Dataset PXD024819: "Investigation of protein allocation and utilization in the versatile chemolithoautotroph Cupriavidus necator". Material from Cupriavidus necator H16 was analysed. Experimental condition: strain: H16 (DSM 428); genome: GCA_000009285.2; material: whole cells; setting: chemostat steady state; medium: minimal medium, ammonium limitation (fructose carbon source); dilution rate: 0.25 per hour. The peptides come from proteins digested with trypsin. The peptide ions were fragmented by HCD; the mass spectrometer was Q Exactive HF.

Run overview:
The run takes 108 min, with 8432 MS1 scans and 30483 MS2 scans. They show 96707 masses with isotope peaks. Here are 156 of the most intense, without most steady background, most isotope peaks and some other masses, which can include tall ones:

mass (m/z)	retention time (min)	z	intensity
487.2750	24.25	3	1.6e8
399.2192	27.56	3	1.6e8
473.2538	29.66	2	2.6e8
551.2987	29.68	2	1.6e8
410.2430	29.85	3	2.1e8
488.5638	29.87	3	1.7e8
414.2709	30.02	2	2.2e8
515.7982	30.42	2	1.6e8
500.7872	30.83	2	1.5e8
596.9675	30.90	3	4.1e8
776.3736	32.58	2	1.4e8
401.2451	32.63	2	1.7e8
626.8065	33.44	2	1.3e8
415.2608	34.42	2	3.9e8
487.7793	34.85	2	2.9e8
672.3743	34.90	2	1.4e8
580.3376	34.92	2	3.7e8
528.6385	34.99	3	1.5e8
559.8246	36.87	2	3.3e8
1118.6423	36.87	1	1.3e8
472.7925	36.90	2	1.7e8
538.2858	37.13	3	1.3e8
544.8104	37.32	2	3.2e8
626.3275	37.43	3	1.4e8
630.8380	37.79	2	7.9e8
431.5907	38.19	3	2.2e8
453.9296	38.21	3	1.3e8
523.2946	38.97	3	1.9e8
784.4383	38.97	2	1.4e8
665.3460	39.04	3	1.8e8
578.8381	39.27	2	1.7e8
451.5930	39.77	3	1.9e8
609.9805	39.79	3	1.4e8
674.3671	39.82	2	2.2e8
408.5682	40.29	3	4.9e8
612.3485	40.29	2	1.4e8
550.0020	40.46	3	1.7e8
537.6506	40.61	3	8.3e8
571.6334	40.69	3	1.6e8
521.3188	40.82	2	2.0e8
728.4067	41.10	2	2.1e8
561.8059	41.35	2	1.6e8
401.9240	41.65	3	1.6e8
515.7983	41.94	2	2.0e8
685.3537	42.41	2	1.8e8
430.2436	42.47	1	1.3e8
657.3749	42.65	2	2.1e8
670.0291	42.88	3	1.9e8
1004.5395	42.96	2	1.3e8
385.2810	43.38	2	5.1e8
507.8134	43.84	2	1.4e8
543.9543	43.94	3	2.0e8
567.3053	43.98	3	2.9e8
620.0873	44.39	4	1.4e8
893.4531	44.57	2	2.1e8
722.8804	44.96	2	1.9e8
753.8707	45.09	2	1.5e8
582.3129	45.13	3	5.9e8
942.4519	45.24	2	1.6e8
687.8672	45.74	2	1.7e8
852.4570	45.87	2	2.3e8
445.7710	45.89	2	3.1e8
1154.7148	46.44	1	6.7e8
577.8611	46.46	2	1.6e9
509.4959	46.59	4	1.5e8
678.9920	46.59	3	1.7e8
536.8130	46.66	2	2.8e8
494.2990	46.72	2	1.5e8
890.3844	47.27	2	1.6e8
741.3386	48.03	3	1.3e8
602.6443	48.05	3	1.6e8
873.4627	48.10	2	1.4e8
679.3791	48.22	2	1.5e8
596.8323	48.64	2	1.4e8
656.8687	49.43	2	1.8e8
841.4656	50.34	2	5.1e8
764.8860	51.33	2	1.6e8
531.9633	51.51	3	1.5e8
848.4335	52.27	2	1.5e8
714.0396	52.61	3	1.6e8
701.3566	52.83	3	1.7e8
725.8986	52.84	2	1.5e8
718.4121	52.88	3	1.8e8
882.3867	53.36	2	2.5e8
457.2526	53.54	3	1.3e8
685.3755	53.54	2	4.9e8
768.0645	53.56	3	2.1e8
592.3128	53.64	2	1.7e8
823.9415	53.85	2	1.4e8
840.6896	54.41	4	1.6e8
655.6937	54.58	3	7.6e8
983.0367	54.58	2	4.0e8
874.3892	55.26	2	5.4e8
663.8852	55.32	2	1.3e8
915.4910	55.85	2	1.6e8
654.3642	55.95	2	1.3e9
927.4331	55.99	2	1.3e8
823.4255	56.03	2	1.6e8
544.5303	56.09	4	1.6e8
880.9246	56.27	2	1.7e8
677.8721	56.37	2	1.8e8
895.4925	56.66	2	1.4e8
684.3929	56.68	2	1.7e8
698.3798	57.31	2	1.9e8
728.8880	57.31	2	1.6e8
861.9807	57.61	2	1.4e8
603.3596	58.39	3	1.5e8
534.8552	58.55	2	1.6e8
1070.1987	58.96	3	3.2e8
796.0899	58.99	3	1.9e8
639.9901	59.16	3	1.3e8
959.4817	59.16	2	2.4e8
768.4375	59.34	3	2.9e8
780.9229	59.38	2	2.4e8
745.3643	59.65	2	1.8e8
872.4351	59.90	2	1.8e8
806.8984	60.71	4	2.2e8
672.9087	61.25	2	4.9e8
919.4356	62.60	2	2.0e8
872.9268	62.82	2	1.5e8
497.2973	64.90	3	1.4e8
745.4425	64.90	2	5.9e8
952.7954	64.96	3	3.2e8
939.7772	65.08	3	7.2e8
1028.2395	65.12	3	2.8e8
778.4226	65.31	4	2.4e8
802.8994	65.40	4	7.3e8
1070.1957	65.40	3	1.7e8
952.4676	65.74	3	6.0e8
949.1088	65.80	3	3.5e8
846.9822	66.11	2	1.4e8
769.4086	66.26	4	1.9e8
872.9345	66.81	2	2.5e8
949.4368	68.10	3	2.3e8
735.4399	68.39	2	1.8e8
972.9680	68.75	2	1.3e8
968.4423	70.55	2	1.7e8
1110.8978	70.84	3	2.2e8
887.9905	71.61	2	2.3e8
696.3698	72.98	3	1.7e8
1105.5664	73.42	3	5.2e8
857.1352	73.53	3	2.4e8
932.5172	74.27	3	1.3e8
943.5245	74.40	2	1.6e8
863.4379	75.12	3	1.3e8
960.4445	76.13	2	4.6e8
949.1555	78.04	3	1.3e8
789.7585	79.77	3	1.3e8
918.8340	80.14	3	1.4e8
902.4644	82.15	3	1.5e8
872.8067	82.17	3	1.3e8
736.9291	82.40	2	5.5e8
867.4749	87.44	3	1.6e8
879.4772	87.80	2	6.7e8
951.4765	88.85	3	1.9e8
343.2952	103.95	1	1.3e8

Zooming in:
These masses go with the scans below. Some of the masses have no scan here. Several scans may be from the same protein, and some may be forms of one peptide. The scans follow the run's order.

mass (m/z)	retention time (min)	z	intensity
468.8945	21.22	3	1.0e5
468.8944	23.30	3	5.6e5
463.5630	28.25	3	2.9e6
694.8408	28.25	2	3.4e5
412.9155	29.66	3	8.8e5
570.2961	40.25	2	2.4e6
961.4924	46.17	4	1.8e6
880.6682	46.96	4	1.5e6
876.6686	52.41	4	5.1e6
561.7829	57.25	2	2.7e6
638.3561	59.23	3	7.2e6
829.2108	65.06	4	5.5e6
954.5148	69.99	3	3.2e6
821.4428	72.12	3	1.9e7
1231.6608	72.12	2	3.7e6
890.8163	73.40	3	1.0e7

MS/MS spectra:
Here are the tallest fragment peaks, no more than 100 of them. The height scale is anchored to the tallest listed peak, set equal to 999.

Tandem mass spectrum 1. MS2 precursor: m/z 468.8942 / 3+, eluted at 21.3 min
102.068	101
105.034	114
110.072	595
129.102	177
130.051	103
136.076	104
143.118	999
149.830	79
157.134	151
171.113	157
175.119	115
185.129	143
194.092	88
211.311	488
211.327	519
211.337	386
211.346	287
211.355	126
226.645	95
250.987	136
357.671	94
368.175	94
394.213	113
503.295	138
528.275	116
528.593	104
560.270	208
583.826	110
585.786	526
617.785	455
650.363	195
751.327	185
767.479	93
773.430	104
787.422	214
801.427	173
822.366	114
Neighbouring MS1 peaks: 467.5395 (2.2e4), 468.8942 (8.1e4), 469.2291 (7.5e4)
First choice: AVDGQM[Oxidation]HFTVQR
Posterior probability: 99%
Annotated peaks:
| m/z | ion |
|---|---|
| 110.07 | imm. H |
| 143.12 | a2 |
| 171.11 | b2 |
| 175.12 | y1 |
| 394.21 | y6 2+ |
| 503.30 | y4 |
| 528.28 | y9-CH4SO 2+ |
| 560.27 | y9 2+ |
| 585.79 | y10-CH4SO 2+ |
| 617.79 | y10 2+ |
| 650.36 | y5 |
| 787.42 | y6 |

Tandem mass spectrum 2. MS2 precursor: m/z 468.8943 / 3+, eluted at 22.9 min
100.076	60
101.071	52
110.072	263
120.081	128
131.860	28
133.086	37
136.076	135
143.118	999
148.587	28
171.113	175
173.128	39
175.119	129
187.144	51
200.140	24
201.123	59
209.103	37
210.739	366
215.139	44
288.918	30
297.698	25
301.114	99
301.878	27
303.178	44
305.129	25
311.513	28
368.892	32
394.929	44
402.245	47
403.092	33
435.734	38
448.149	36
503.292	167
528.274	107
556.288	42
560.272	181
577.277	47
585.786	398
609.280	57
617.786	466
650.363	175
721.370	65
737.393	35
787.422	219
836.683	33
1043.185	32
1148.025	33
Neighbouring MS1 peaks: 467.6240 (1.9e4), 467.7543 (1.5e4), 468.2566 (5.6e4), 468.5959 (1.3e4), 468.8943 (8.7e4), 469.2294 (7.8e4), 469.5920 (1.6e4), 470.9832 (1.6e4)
The same precursor as scan 1, but 2 min later. Recurring here: scan 1's b2, y1, y4, y5, y6, y9 2+ and y10 2+.
First choice: AVDGQM[Oxidation]HFTVQR
Posterior probability: 99%
Annotated peaks:
| m/z | ion |
|---|---|
| 101.07 | imm. Q |
| 110.07 | imm. H |
| 120.08 | imm. F |
| 143.12 | a2 |
| 171.11 | b2 |
| 173.13 | TV-CO internal |
| 175.12 | y1 |
| 201.12 | TV internal |
| 301.11 | DGQ internal |
| 303.18 | y2 |
| 402.25 | y3 |
| 448.15 | DGQM[Oxidation] internal |
| 503.29 | y4 |
| 528.27 | y9-CH4SO 2+ |
| 560.27 | y9 2+ |
| 585.79 | y10-CH4SO 2+ |
| 617.79 | y10 2+ |
| 650.36 | y5 |
| 787.42 | y6 |

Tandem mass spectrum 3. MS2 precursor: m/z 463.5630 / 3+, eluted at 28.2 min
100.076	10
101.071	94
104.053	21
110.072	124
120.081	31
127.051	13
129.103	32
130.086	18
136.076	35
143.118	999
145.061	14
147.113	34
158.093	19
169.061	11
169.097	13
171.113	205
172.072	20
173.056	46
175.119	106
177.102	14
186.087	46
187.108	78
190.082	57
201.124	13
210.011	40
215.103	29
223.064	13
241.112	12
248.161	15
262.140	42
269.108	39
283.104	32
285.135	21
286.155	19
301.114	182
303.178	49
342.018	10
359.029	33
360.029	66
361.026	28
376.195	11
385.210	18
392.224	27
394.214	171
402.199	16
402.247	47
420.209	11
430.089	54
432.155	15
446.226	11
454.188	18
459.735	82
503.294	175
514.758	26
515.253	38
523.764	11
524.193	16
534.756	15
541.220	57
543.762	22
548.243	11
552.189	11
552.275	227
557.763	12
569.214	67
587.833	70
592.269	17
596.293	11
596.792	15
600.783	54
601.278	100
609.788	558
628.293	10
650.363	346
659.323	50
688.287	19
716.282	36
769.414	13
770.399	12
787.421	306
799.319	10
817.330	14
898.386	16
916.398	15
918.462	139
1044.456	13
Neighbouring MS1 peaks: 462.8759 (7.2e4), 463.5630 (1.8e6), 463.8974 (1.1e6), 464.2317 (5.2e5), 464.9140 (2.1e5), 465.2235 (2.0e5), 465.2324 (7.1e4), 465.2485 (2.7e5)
Relative to scan 1, this peptide measures about 15.99 Da lighter. Recurring here: that scan's b2, y1, y4, y5, y6 and y6 2+. Moved by the same mass, divided by the ion's charge: that scan's y9 2+ to 552.28, y10 2+ to 609.79.
First choice: AVDGQMHFTVQR
Posterior probability: 99%
Annotated peaks:
| m/z | ion |
|---|---|
| 101.07 | imm. Q |
| 104.05 | imm. M |
| 110.07 | imm. H |
| 120.08 | imm. F |
| 143.12 | a2 |
| 145.06 | DG-CO internal |
| 158.09 | y1-NH3 |
| 171.11 | b2 |
| 173.06 | DG internal |
| 175.12 | y1 |
| 186.09 | GQ internal |
| 187.11 | VD-CO internal |
| 201.12 | TV internal |
| 215.10 | VD internal |
| 241.11 | MH-CO internal |
| 269.11 | MH internal |
| 285.14 | HF internal |
| 286.16 | y2-NH3 |
| 301.11 | DGQ internal |
| 303.18 | y2 |
| 385.21 | y6-H2O 2+ |
| 394.21 | y6 2+ |
| 402.25 | y3 |
| 432.16 | DGQM internal |
| 454.19 | GQMH internal |
| 459.74 | y7 2+ |
| 503.29 | y4 |
| 514.76 | y8-H2O 2+ |
| 515.25 | y8-NH3 2+ |
| 523.76 | y8 2+ |
| 534.76 | b10-H2O 2+ |
| 552.28 | y9 2+ |
| 600.78 | y10-H2O 2+ |
| 601.28 | y10-NH3 2+ |
| 609.79 | y10 2+ |
| 650.36 | y5 |
| 659.32 | y11 2+ |
| 769.41 | y6-H2O |
| 770.40 | y6-NH3 |
| 787.42 | y6 |
| 918.46 | y7 |

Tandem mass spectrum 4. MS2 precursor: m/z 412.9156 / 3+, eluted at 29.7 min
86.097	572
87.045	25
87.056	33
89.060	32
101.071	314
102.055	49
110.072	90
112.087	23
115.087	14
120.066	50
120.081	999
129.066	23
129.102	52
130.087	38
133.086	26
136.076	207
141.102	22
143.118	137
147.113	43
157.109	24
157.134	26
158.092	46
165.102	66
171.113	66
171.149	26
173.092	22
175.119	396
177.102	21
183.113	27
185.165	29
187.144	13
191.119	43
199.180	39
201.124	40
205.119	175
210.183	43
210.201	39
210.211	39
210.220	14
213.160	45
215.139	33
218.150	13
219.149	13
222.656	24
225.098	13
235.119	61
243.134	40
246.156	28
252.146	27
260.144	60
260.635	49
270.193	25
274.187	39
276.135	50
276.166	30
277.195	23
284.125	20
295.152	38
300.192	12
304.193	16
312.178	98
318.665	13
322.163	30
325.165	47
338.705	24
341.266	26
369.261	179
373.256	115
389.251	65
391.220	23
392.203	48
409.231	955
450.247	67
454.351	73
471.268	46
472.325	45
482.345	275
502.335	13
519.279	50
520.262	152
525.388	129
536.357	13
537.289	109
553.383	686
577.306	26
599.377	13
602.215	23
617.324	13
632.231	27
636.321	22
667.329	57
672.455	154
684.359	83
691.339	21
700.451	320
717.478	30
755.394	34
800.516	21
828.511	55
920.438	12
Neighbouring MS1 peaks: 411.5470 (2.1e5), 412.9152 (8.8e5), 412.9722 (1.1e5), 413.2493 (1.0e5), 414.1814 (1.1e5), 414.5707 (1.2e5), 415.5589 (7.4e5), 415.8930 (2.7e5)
First choice: RLVLAFQPHR
Posterior probability: 99%
Annotated peaks:
| m/z | ion |
|---|---|
| 86.10 | imm. L/I |
| 101.07 | imm. Q |
| 110.07 | imm. H |
| 112.09 | imm. R-NH3 |
| 120.08 | imm. F |
| 157.11 | y1-H2O |
| 158.09 | y1-NH3 |
| 175.12 | y1 |
| 185.17 | LV-CO internal |
| 205.12 | y3 2+ |
| 213.16 | LV internal |
| 235.12 | PH internal |
| 260.64 | y4-NH3 2+ |
| 270.19 | b2 |
| 276.14 | FQ internal |
| 277.20 | b5 2+ |
| 295.15 | y2-NH3 |
| 312.18 | y2 |
| 341.27 | a3 |
| 369.26 | b3 |
| 391.22 | y3-H2O |
| 392.20 | y3-NH3 |
| 409.23 | y3 |
| 454.35 | a4 |
| 482.35 | b4 |
| 519.28 | y4-H2O |
| 520.26 | y4-NH3 |
| 525.39 | a5 |
| 536.36 | b5-NH3 |
| 537.29 | y4 |
| 553.38 | b5 |
| 667.33 | y5-NH3 |
| 672.46 | a6 |
| 684.36 | y5 |
| 700.45 | b6 |
| 755.39 | y6 |
| 800.52 | a7 |
| 828.51 | b7 |

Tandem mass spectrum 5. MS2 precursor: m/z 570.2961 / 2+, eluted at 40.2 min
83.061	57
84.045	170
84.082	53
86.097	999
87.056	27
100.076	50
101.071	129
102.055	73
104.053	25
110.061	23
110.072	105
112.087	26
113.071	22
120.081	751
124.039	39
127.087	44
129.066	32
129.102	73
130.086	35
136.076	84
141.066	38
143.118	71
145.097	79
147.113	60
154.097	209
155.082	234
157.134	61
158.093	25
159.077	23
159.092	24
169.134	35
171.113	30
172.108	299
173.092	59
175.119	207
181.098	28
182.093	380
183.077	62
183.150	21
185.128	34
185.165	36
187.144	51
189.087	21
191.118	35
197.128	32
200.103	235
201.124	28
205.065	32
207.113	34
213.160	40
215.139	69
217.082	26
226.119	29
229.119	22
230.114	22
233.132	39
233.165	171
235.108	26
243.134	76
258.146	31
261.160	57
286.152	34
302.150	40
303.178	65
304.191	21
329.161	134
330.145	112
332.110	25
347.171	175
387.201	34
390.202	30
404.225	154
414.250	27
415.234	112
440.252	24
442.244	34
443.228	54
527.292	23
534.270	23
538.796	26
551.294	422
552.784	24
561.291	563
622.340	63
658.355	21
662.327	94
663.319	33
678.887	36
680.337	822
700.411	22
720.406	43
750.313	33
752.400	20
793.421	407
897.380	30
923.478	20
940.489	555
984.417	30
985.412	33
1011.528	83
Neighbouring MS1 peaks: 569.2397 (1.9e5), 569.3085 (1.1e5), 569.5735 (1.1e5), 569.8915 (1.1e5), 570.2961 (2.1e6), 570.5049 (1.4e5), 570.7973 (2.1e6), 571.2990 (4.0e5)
First choice: QAFIEFTQR
Posterior probability: 99%
Annotated peaks:
| m/z | ion |
|---|---|
| 84.05 | imm. E-H2O |
| 86.10 | imm. L/I |
| 101.07 | a1 |
| 102.06 | imm. E |
| 112.09 | imm. R-NH3 |
| 120.08 | imm. F |
| 158.09 | y1-NH3 |
| 172.11 | a2 |
| 175.12 | y1 |
| 182.09 | b2-H2O |
| 183.08 | b2-NH3 |
| 200.10 | b2 |
| 215.14 | IE-CO internal |
| 230.11 | TQ internal |
| 233.17 | FI-CO internal |
| 243.13 | IE internal |
| 261.16 | FI internal |
| 286.15 | y2-NH3 |
| 303.18 | y2 |
| 329.16 | b3-H2O |
| 330.15 | b3-NH3 |
| 347.17 | b3 |
| 387.20 | y3-NH3 |
| 390.20 | FIE internal |
| 404.23 | y3 |
| 442.24 | b4-H2O |
| 443.23 | b4-NH3 |
| 534.27 | y4-NH3 |
| 551.29 | y4 |
| 561.29 | precursor-H2O 2+ |
| 662.33 | y5-H2O |
| 680.34 | y5 |
| 793.42 | y6 |
| 940.49 | y7 |
| 1011.53 | y8 |

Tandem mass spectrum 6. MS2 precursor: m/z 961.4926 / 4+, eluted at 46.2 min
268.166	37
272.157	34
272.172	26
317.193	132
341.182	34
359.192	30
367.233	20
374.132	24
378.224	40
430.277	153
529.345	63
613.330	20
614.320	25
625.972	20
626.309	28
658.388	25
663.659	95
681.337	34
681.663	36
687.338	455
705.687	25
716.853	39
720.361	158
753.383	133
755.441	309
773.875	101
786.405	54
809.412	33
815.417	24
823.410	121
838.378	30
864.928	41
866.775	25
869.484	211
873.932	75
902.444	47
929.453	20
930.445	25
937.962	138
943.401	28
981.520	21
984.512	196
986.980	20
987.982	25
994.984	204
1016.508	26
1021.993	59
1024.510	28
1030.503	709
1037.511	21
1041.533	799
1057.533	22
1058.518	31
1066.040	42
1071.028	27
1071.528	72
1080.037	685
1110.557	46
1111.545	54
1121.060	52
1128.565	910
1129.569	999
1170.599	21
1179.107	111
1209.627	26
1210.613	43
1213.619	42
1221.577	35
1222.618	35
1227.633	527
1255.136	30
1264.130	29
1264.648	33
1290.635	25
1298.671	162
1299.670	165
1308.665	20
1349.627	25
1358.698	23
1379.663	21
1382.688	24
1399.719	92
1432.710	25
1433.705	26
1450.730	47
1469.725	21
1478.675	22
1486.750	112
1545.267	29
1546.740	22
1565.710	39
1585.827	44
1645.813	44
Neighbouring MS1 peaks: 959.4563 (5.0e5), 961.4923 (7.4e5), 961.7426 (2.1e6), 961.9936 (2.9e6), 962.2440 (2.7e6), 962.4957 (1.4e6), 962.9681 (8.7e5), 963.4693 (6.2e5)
First choice: LASLGATVMHGHDAANVTGANAVVVSTAVSGDNPEVLAAR
Posterior probability: 99%
Annotated peaks:
| m/z | ion |
|---|---|
| 272.16 | b3 |
| 317.19 | y3 |
| 359.19 | VSTA internal |
| 367.23 | b4-H2O |
| 374.13 | SGDN internal |
| 378.22 | y7 2+ |
| 430.28 | y4 |
| 529.35 | y5 |
| 614.32 | y12 2+ |
| 658.39 | y6 |
| 663.66 | b21 3+ |
| 681.34 | b14 2+ |
| 687.34 | b22 3+ |
| 716.85 | b15 2+ |
| 720.36 | b23 3+ |
| 753.38 | b24 3+ |
| 755.44 | y7 |
| 773.88 | b16 2+ |
| 786.41 | b25 3+ |
| 815.42 | b26 3+ |
| 823.41 | b17 2+ |
| 864.93 | b18-H2O 2+ |
| 869.48 | y8 |
| 873.93 | b18 2+ |
| 902.44 | b19 2+ |
| 929.45 | b20-NH3 2+ |
| 937.96 | b20 2+ |
| 981.52 | b10 |
| 984.51 | y9 |
| 994.98 | b21 2+ |
| 1021.99 | b22-NH3 2+ |
| 1024.51 | y10-NH3 |
| 1030.50 | b22 2+ |
| 1041.53 | y10 |
| 1071.03 | b23-H2O 2+ |
| 1071.53 | b23-NH3 2+ |
| 1080.04 | b23 2+ |
| 1110.56 | y11-H2O |
| 1111.55 | y11-NH3 |
| 1121.06 | b24-NH3 2+ |
| 1128.57 | y11 |
| 1129.57 | b24 2+ |
| 1170.60 | b25-NH3 2+ |
| 1179.11 | b25 2+ |
| 1209.63 | y12-H2O |
| 1210.61 | y12-NH3 |
| 1213.62 | b26-H2O 2+ |
| 1222.62 | b26 2+ |
| 1227.63 | y12 |
| 1264.13 | b27-H2O 2+ |
| 1290.64 | b13 |
| 1298.67 | y13 |
| 1299.67 | b28-H2O 2+ |
| 1308.67 | b28 2+ |
| 1382.69 | y14-NH3 |
| 1399.72 | y14 |
| 1432.71 | b15 |
| 1433.71 | b15 iso1 |
| 1469.73 | y15-NH3 |
| 1486.75 | y15 |
| 1546.74 | b16 |
| 1585.83 | y16 |
| 1645.81 | b17 |

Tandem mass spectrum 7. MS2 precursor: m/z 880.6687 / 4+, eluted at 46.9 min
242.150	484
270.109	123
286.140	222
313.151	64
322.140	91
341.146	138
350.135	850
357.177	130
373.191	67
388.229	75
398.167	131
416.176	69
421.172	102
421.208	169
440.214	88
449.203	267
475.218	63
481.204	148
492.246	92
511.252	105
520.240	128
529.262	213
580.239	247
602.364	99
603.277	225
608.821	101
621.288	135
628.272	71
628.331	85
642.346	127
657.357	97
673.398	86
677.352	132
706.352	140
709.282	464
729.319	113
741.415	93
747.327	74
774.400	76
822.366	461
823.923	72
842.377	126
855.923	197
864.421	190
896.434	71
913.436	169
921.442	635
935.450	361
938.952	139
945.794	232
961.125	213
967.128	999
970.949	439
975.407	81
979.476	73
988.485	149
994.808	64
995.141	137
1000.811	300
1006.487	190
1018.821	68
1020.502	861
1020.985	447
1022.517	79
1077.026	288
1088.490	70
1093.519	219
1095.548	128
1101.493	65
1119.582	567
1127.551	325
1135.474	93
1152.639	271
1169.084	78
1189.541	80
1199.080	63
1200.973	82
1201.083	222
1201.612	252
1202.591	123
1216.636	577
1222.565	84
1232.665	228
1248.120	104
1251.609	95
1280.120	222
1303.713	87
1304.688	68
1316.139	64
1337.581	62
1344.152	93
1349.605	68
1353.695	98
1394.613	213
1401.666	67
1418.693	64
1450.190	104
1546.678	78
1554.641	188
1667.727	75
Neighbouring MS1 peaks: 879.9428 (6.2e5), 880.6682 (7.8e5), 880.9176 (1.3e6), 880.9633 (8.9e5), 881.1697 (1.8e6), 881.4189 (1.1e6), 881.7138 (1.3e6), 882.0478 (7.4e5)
First choice: YGEVATPDGAGTFTLVDDYGHHPVEM[Oxidation]AATLAAAR
Posterior probability: 99%
Annotated peaks:
| m/z | ion |
|---|---|
| 270.11 | PDG internal |
| 286.14 | GEV internal |
| 322.14 | a3 |
| 341.15 | PDGA internal |
| 350.14 | b3 |
| 357.18 | GEVA internal |
| 388.23 | y4 |
| 398.17 | PDGAG internal |
| 421.21 | a4 |
| 449.20 | b4 |
| 492.25 | a5 |
| 520.24 | b5 |
| 602.36 | y6 |
| 603.28 | b6-H2O |
| 608.82 | y12 2+ |
| 621.29 | b6 |
| 673.40 | y7 |
| 677.35 | y13 2+ |
| 823.92 | y16-CH4SO 2+ |
| 855.92 | y16 2+ |
| 896.43 | y26 3+ |
| 913.44 | y17 2+ |
| 938.95 | y18-CH4SO 2+ |
| 967.13 | y28 3+ |
| 970.95 | y18 2+ |
| 1000.81 | y29 3+ |
| 1077.03 | y20 2+ |
| 1095.55 | y21-CH4SO 2+ |
| 1101.49 | b12-H2O |
| 1119.58 | y11 |
| 1127.55 | y21 2+ |
| 1152.64 | y12-CH4SO |
| 1169.08 | y22-CH4SO 2+ |
| 1201.08 | y22 2+ |
| 1216.64 | y12 |
| 1248.12 | y24-CH4SO 2+ |
| 1251.61 | y23 2+ |
| 1280.12 | y24 2+ |
| 1344.15 | y26 2+ |
| 1349.61 | b14-H2O |
| 1353.70 | y13 |
| 1401.67 | y27 2+ |
| 1450.19 | y28 2+ |
Probably co-isolated: LSADAAIVVGGTPAEFSR/2 at m/z 880.96, with b6 529.26, b7 642.35, y6 706.35, b8 741.42, y8 864.42, y9 921.44, y12 1232.67

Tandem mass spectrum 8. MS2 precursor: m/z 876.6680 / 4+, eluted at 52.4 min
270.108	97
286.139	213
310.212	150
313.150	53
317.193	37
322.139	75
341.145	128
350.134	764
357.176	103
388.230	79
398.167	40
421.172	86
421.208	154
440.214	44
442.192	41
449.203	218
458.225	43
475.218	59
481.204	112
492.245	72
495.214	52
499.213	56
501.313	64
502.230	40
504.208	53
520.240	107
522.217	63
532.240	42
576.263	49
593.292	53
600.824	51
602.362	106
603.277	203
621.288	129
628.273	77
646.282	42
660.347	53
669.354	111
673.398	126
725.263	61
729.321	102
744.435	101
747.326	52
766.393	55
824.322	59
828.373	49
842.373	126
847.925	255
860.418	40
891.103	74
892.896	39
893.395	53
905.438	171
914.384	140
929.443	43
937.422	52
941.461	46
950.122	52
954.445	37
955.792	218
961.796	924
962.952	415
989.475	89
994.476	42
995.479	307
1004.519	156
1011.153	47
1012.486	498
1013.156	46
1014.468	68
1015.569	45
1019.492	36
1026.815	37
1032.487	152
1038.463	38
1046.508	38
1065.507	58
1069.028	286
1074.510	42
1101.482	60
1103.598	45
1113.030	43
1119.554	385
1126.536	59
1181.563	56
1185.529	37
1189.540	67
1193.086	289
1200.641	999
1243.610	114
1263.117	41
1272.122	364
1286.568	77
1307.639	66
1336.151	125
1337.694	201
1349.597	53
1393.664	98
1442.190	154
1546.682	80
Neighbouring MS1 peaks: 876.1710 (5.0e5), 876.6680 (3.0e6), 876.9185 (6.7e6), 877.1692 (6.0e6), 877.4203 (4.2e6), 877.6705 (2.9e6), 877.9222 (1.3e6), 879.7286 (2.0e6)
Against scan 7, the neutral mass is about 16.00 Da lighter. The peaks in common include that scan's b3, b4, b5, b6, y4, y6 and y7. Shifted by that mass, divided by the ion's charge: that scan's y11 to 1103.60, y12 to 1200.64, y12 2+ to 600.82, y13 to 1337.69, y13 2+ to 669.35.
First choice: YGEVATPDGAGTFTLVDDYGHHPVEMAATLAAAR
Posterior probability: 99%
Annotated peaks:
| m/z | ion |
|---|---|
| 270.11 | PDG internal |
| 286.14 | GEV internal |
| 317.19 | y3 |
| 322.14 | a3 |
| 341.15 | PDGA internal |
| 350.13 | b3 |
| 357.18 | GEVA internal |
| 388.23 | y4 |
| 398.17 | PDGAG internal |
| 421.21 | a4 |
| 449.20 | b4 |
| 492.25 | a5 |
| 499.21 | PDGAGT internal |
| 501.31 | y5 |
| 502.23 | b5-H2O |
| 520.24 | b5 |
| 593.29 | a6 |
| 600.82 | y12 2+ |
| 602.36 | y6 |
| 603.28 | b6-H2O |
| 621.29 | b6 |
| 660.35 | y13-H2O 2+ |
| 669.35 | y13 2+ |
| 673.40 | y7 |
| 744.44 | y8 |
| 766.39 | y15 2+ |
| 847.93 | y16 2+ |
| 891.10 | y26 3+ |
| 905.44 | y17 2+ |
| 929.44 | y27 3+ |
| 954.45 | y18-NH3 2+ |
| 961.80 | y28 3+ |
| 962.95 | y18 2+ |
| 995.48 | y29 3+ |
| 1004.52 | y10 |
| 1012.49 | y19 2+ |
| 1069.03 | y20 2+ |
| 1101.48 | b12-H2O |
| 1103.60 | y11 |
| 1119.55 | y21 2+ |
| 1193.09 | y22 2+ |
| 1200.64 | y12 |
| 1243.61 | y23 2+ |
| 1263.12 | y24-H2O 2+ |
| 1272.12 | y24 2+ |
| 1307.64 | y25 2+ |
| 1336.15 | y26 2+ |
| 1337.69 | y13 |
| 1349.60 | b14-H2O |
| 1393.66 | y27 2+ |
| 1442.19 | y28 2+ |

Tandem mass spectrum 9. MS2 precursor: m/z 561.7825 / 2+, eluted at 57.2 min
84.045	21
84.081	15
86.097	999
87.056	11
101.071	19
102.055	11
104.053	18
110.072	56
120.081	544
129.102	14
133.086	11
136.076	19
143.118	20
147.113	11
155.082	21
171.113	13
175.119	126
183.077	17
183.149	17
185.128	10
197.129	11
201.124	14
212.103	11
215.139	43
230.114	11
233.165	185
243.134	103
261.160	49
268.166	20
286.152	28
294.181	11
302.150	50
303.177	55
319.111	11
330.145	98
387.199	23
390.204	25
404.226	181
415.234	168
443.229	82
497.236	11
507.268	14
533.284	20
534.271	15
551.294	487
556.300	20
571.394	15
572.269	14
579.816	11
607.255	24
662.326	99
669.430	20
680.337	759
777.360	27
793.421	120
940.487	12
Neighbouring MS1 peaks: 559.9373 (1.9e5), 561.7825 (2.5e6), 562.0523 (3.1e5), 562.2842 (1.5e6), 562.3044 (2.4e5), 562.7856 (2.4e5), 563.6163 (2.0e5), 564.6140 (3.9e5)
Relative to scan 5, the neutral mass is about 17.03 Da lighter. Shared peaks include that scan's y1, y2, y3, y4, y5, y6 and y7. Moved by the same mass: that scan's b2 to 183.08, b3 to 330.15.
First choice: [Gln->pyro-Glu]-QAFIEFTQR
Posterior probability: 99%
Annotated peaks:
| m/z | ion |
|---|---|
| 84.05 | a1 |
| 86.10 | imm. L/I |
| 101.07 | imm. Q |
| 102.06 | imm. E |
| 120.08 | imm. F |
| 155.08 | a2 |
| 175.12 | y1 |
| 183.08 | b2 |
| 212.10 | TQ-H2O internal |
| 215.14 | IE-CO internal |
| 230.11 | TQ internal |
| 233.17 | FI-CO internal |
| 243.13 | IE internal |
| 261.16 | FI internal |
| 286.15 | y2-NH3 |
| 302.15 | a3 |
| 303.18 | y2 |
| 330.15 | b3 |
| 387.20 | y3-NH3 |
| 390.20 | FIE internal |
| 404.23 | y3 |
| 415.23 | a4 |
| 443.23 | b4 |
| 533.28 | y4-H2O |
| 534.27 | y4-NH3 |
| 551.29 | y4 |
| 572.27 | b5 |
| 662.33 | y5-H2O |
| 680.34 | y5 |
| 793.42 | y6 |
| 940.49 | y7 |

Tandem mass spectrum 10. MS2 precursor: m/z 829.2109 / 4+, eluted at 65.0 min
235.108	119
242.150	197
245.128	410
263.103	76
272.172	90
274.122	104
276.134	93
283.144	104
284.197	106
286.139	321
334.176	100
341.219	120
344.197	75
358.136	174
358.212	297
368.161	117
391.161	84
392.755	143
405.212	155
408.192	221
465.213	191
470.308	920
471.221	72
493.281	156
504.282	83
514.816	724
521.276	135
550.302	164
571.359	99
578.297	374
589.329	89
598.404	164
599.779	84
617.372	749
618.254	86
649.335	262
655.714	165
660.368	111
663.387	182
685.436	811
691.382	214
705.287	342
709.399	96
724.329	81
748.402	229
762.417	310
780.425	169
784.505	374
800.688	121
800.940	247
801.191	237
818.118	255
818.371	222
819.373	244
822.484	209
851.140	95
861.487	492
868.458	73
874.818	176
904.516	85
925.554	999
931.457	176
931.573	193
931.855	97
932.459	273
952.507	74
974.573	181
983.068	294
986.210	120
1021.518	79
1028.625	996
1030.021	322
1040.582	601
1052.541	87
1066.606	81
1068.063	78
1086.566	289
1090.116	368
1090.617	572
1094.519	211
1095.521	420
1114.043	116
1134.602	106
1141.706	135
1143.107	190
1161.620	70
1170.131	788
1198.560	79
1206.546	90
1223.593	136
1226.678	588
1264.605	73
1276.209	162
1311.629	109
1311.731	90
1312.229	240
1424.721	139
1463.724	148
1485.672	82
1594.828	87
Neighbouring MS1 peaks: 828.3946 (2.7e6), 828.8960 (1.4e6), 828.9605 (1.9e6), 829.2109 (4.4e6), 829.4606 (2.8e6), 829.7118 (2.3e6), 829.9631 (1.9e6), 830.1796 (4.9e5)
First choice: LPFYGIAVLC[Carbamidomethyl]VDDPNVREILPFVSKPVVR via the M+1 peak
Posterior probability: 98%
Annotated peaks:
| m/z | ion |
|---|---|
| 242.15 | GIA internal |
| 245.13 | PF internal |
| 274.12 | LC[Carbamidomethyl] internal |
| 284.20 | IAV internal |
| 334.18 | YGI internal |
| 341.22 | GIAV internal |
| 344.20 | PFV internal |
| 358.21 | b3 |
| 368.16 | FYG internal |
| 392.76 | y7 2+ |
| 405.21 | YGIA internal |
| 408.19 | PFY internal |
| 465.21 | PFYG internal |
| 470.31 | y4 |
| 493.28 | a4 |
| 514.82 | y9 2+ |
| 521.28 | b4 |
| 550.30 | a5 |
| 571.36 | y10 2+ |
| 578.30 | b5 |
| 598.40 | y5 |
| 617.37 | y16 3+ |
| 649.34 | PFYGIA internal |
| 655.71 | y17 3+ |
| 663.39 | a6 |
| 685.44 | y6 |
| 691.38 | b6 |
| 709.40 | PNVREI internal |
| 762.42 | b7 |
| 780.43 | y20 3+ |
| 784.51 | y7 |
| 800.69 | y28 4+ |
| 800.94 | y28 4+ iso1 |
| 801.19 | y28 4+ iso2 |
| 818.12 | y21 3+ |
| 851.14 | y22 3+ |
| 861.49 | b8 |
| 874.82 | y23 3+ |
| 925.55 | y16 2+ |
| 931.57 | y8 |
| 974.57 | b9 |
| 983.07 | y17 2+ |
| 1028.63 | y9 |
| 1030.02 | b18 2+ |
| 1040.58 | y18 2+ |
| 1086.57 | b19 2+ |
| 1090.12 | y19 2+ |
| 1090.62 | y19 2+ iso1 |
| 1134.60 | b10 |
| 1141.71 | y10 |
| 1143.11 | b20 2+ |
| 1161.62 | y20-NH3 2+ |
| 1170.13 | y20 2+ |
| 1226.68 | y21 2+ |
| 1276.21 | y22 2+ |
| 1311.73 | y23 2+ |
| 1312.23 | y23 2+ iso1 |
| 1463.72 | b13 |

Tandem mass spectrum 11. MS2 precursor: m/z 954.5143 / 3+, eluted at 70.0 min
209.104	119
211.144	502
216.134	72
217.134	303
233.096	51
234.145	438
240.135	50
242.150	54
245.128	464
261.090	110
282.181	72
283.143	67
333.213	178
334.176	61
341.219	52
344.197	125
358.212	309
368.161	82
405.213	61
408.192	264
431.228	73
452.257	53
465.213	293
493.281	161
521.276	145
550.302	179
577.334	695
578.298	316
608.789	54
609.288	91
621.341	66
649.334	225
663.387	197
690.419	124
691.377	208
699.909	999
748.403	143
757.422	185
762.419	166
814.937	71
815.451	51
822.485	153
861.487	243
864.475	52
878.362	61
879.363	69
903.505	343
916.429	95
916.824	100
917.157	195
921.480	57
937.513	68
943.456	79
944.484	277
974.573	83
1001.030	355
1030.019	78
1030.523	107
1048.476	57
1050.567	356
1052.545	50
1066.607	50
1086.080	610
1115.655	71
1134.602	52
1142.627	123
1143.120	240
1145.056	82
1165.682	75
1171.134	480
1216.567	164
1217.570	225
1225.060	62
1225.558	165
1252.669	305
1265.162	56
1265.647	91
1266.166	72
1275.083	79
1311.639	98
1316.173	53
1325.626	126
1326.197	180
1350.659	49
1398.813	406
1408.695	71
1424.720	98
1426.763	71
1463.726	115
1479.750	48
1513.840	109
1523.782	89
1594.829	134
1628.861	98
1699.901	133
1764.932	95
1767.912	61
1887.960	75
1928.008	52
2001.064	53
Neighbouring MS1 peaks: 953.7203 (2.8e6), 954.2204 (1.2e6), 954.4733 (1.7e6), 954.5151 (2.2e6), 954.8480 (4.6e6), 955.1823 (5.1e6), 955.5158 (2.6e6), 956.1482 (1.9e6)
First choice: LPFYGIAVLC[Carbamidomethyl]VDDPNVREILPFVSK
Posterior probability: 99%
Annotated peaks:
| m/z | ion |
|---|---|
| 211.14 | b2 |
| 216.13 | y2-H2O |
| 217.13 | PF-CO internal |
| 234.15 | y2 |
| 242.15 | GIA internal |
| 245.13 | PF internal |
| 333.21 | y3 |
| 334.18 | YGI internal |
| 341.22 | GIAV internal |
| 344.20 | PFV internal |
| 358.21 | b3 |
| 368.16 | FYG internal |
| 405.21 | YGIA internal |
| 408.19 | PFY internal |
| 431.23 | PFVS internal |
| 465.21 | PFYG internal |
| 493.28 | a4 |
| 521.28 | b4 |
| 550.30 | a5 |
| 577.33 | y5 |
| 578.30 | b5 |
| 649.33 | PFYGIA internal |
| 663.39 | a6 |
| 690.42 | y6 |
| 691.38 | b6 |
| 699.91 | y12 2+ |
| 757.42 | y13 2+ |
| 762.42 | b7 |
| 814.94 | y14 2+ |
| 861.49 | b8 |
| 864.48 | y15 2+ |
| 916.82 | y24 3+ |
| 917.16 | y24 3+ iso1 |
| 944.48 | y16 2+ |
| 974.57 | b9 |
| 1001.03 | y17 2+ |
| 1030.02 | b18 2+ |
| 1030.52 | b18 2+ iso1 |
| 1050.57 | y18 2+ |
| 1086.08 | y19 2+ |
| 1134.60 | b10 |
| 1142.63 | y20 2+ |
| 1143.12 | y20 2+ iso1 |
| 1171.13 | y21 2+ |
| 1252.67 | y22 2+ |
| 1265.16 | b22 2+ |
| 1326.20 | y23 2+ |
| 1398.81 | y12 |
| 1463.73 | b13 |
| 1513.84 | y13 |
| 1628.86 | y14 |
| 1887.96 | y16 |
| 2001.06 | y17 |

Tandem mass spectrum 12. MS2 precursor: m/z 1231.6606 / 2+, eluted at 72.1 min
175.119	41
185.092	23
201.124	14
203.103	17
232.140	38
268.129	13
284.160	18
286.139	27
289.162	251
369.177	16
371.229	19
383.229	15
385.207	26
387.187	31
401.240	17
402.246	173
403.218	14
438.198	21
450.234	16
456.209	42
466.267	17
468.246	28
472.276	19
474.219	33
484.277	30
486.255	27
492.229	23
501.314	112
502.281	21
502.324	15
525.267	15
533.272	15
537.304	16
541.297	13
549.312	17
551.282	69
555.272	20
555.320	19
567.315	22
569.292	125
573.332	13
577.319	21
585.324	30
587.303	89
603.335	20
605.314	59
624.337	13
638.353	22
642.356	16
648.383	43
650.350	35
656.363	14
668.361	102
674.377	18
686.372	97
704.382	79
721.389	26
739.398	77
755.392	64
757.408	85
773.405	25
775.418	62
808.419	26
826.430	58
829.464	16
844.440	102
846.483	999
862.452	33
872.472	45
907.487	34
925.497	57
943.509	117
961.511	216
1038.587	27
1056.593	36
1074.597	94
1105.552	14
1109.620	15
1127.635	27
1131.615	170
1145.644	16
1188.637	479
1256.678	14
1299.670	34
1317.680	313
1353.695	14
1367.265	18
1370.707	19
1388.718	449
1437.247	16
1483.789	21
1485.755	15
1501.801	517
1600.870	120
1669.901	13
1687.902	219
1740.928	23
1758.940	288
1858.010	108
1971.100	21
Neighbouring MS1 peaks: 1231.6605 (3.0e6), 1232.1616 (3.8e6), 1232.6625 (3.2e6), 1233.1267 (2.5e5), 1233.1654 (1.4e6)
First choice: TTTTSLVASVLAEGGLDPTFVIGGR
Posterior probability: 99%
Annotated peaks:
| m/z | ion |
|---|---|
| 175.12 | y1 |
| 185.09 | b2-H2O |
| 201.12 | SL internal |
| 203.10 | b2 |
| 232.14 | y2 |
| 286.14 | b3-H2O |
| 289.16 | y3 |
| 371.23 | SLVA internal |
| 387.19 | b4-H2O |
| 401.24 | TSLV internal |
| 402.25 | y4 |
| 403.22 | TTSL internal |
| 474.22 | b5-H2O |
| 492.23 | b5 |
| 501.31 | y5 |
| 577.32 | a6 |
| 587.30 | b6-H2O |
| 605.31 | b6 |
| 648.38 | y6 |
| 686.37 | b7-H2O |
| 704.38 | b7 |
| 757.41 | b8-H2O |
| 775.42 | b8 |
| 829.46 | y8-NH3 |
| 846.48 | y8 |
| 862.45 | b9 |
| 943.51 | b10-H2O |
| 1056.59 | b11-H2O |
| 1074.60 | b11 |
| 1127.64 | b12-H2O |
| 1131.62 | y11 |
| 1145.64 | b12 |
| 1188.64 | y12 |
| 1256.68 | b13-H2O |
| 1299.67 | y13-H2O |
| 1317.68 | y13 |
| 1370.71 | b15-H2O |
| 1388.72 | b15 |
| 1483.79 | b16-H2O |
| 1501.80 | b16 |
| 1600.87 | y16 |
| 1669.90 | y17-H2O |
| 1687.90 | y17 |
| 1740.93 | y18-H2O |
| 1758.94 | y18 |
| 1858.01 | y19 |
| 1971.10 | y20 |

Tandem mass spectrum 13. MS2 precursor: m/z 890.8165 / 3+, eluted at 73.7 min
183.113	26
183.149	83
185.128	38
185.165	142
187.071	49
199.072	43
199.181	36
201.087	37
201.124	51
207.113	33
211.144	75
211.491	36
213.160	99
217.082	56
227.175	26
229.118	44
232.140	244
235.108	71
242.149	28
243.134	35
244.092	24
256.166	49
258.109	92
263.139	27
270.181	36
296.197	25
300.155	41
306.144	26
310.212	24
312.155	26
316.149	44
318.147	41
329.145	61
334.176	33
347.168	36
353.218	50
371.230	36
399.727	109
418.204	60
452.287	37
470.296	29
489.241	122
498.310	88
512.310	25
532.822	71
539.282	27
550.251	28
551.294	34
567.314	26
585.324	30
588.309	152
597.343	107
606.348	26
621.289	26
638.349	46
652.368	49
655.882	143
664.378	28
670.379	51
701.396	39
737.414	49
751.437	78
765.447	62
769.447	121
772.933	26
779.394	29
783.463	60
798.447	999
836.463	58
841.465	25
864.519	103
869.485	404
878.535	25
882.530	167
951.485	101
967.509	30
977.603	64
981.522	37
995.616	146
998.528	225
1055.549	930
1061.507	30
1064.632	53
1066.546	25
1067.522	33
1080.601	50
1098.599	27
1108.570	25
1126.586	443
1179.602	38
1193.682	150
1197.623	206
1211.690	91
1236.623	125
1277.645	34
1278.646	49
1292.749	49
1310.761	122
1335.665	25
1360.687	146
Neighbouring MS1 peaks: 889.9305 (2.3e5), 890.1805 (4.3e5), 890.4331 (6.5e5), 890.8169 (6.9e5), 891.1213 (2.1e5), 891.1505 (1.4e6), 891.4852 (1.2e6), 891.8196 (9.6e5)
First choice: VLGTVDALLLSEVYAAGEAPIVAADGR
Posterior probability: 99%
Annotated peaks:
| m/z | ion |
|---|---|
| 183.11 | TV-H2O internal |
| 183.15 | PI-CO internal |
| 185.13 | AL internal |
| 185.17 | a2 |
| 187.07 | DA internal |
| 199.07 | SE-H2O internal |
| 199.18 | LL-CO internal |
| 201.09 | EA internal |
| 201.12 | TV internal |
| 207.11 | YA-CO internal |
| 211.14 | PI internal |
| 213.16 | b2 |
| 217.08 | SE internal |
| 227.18 | LL internal |
| 229.12 | EV internal |
| 232.14 | y2 |
| 235.11 | YA internal |
| 242.15 | VAA internal |
| 244.09 | ADG internal |
| 258.11 | AGE internal |
| 263.14 | VY internal |
| 270.18 | b3 |
| 300.16 | DAL internal |
| 306.14 | YAA internal |
| 310.21 | PIV internal |
| 316.15 | TVD internal |
| 329.15 | AAGE internal |
| 334.18 | VYA internal |
| 347.17 | y3 |
| 353.22 | b4-H2O |
| 371.23 | b4 |
| 399.73 | y8 2+ |
| 418.20 | y4 |
| 452.29 | b5-H2O |
| 470.30 | b5 |
| 489.24 | y5 |
| 567.31 | b6-H2O |
| 585.32 | b6 |
| 588.31 | y6 |
| 638.35 | b7-H2O |
| 701.40 | y7 |
| 751.44 | b8-H2O |
| 769.45 | b8 |
| 798.45 | y8 |
| 864.52 | b9-H2O |
| 869.49 | y9 |
| 882.53 | b9 |
| 977.60 | b10-H2O |
| 995.62 | b10 |
| 998.53 | y10 |
| 1055.55 | y11 |
| 1064.63 | b11-H2O |
| 1108.57 | y12-H2O |
| 1126.59 | y12 |
| 1179.60 | y13-H2O |
| 1193.68 | b12-H2O |
| 1197.62 | y13 |
| 1211.69 | b12 |
| 1292.75 | b13-H2O |
| 1310.76 | b13 |
| 1360.69 | y14 |

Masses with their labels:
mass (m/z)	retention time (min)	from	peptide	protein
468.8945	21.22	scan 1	AVDGQM[Oxidation]HFTVQR	murC
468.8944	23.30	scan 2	AVDGQM[Oxidation]HFTVQR	murC
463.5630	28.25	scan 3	AVDGQMHFTVQR	murC
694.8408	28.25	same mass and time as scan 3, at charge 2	AVDGQMHFTVQR	murC
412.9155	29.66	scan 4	RLVLAFQPHR	murC
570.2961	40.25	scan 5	QAFIEFTQR	murC
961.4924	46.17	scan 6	LASLGATVMHGHDAANVTGANAVVVSTAVSGDNPEVLAAR	murC
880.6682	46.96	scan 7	YGEVATPDGAGTFTLVDDYGHHPVEM[Oxidation]AATLAAAR	murC
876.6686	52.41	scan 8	YGEVATPDGAGTFTLVDDYGHHPVEMAATLAAAR	murC
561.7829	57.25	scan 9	[Gln->pyro-Glu]-QAFIEFTQR	murC
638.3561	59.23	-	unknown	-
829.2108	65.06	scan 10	LPFYGIAVLC[Carbamidomethyl]VDDPNVREILPFVSKPVVR via the M+1 peak	murC
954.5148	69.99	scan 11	LPFYGIAVLC[Carbamidomethyl]VDDPNVREILPFVSK	murC
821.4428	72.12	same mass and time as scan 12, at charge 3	TTTTSLVASVLAEGGLDPTFVIGGR	murC
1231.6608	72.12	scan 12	TTTTSLVASVLAEGGLDPTFVIGGR	murC
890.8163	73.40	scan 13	VLGTVDALLLSEVYAAGEAPIVAADGR	murC

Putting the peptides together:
- Scans 1, 2, 3, 4, 5, 6, 7, 8, 9, 10, 11, 12 and 13: 9 peptides of UDP-N-acetylmuramate--L-alanine ligase (murC, Q0K6M5). These scans cover residues 46-85, 117-141, 198-235, 251-262, 321-354, 361-370 and 384-410 of its 477 residues.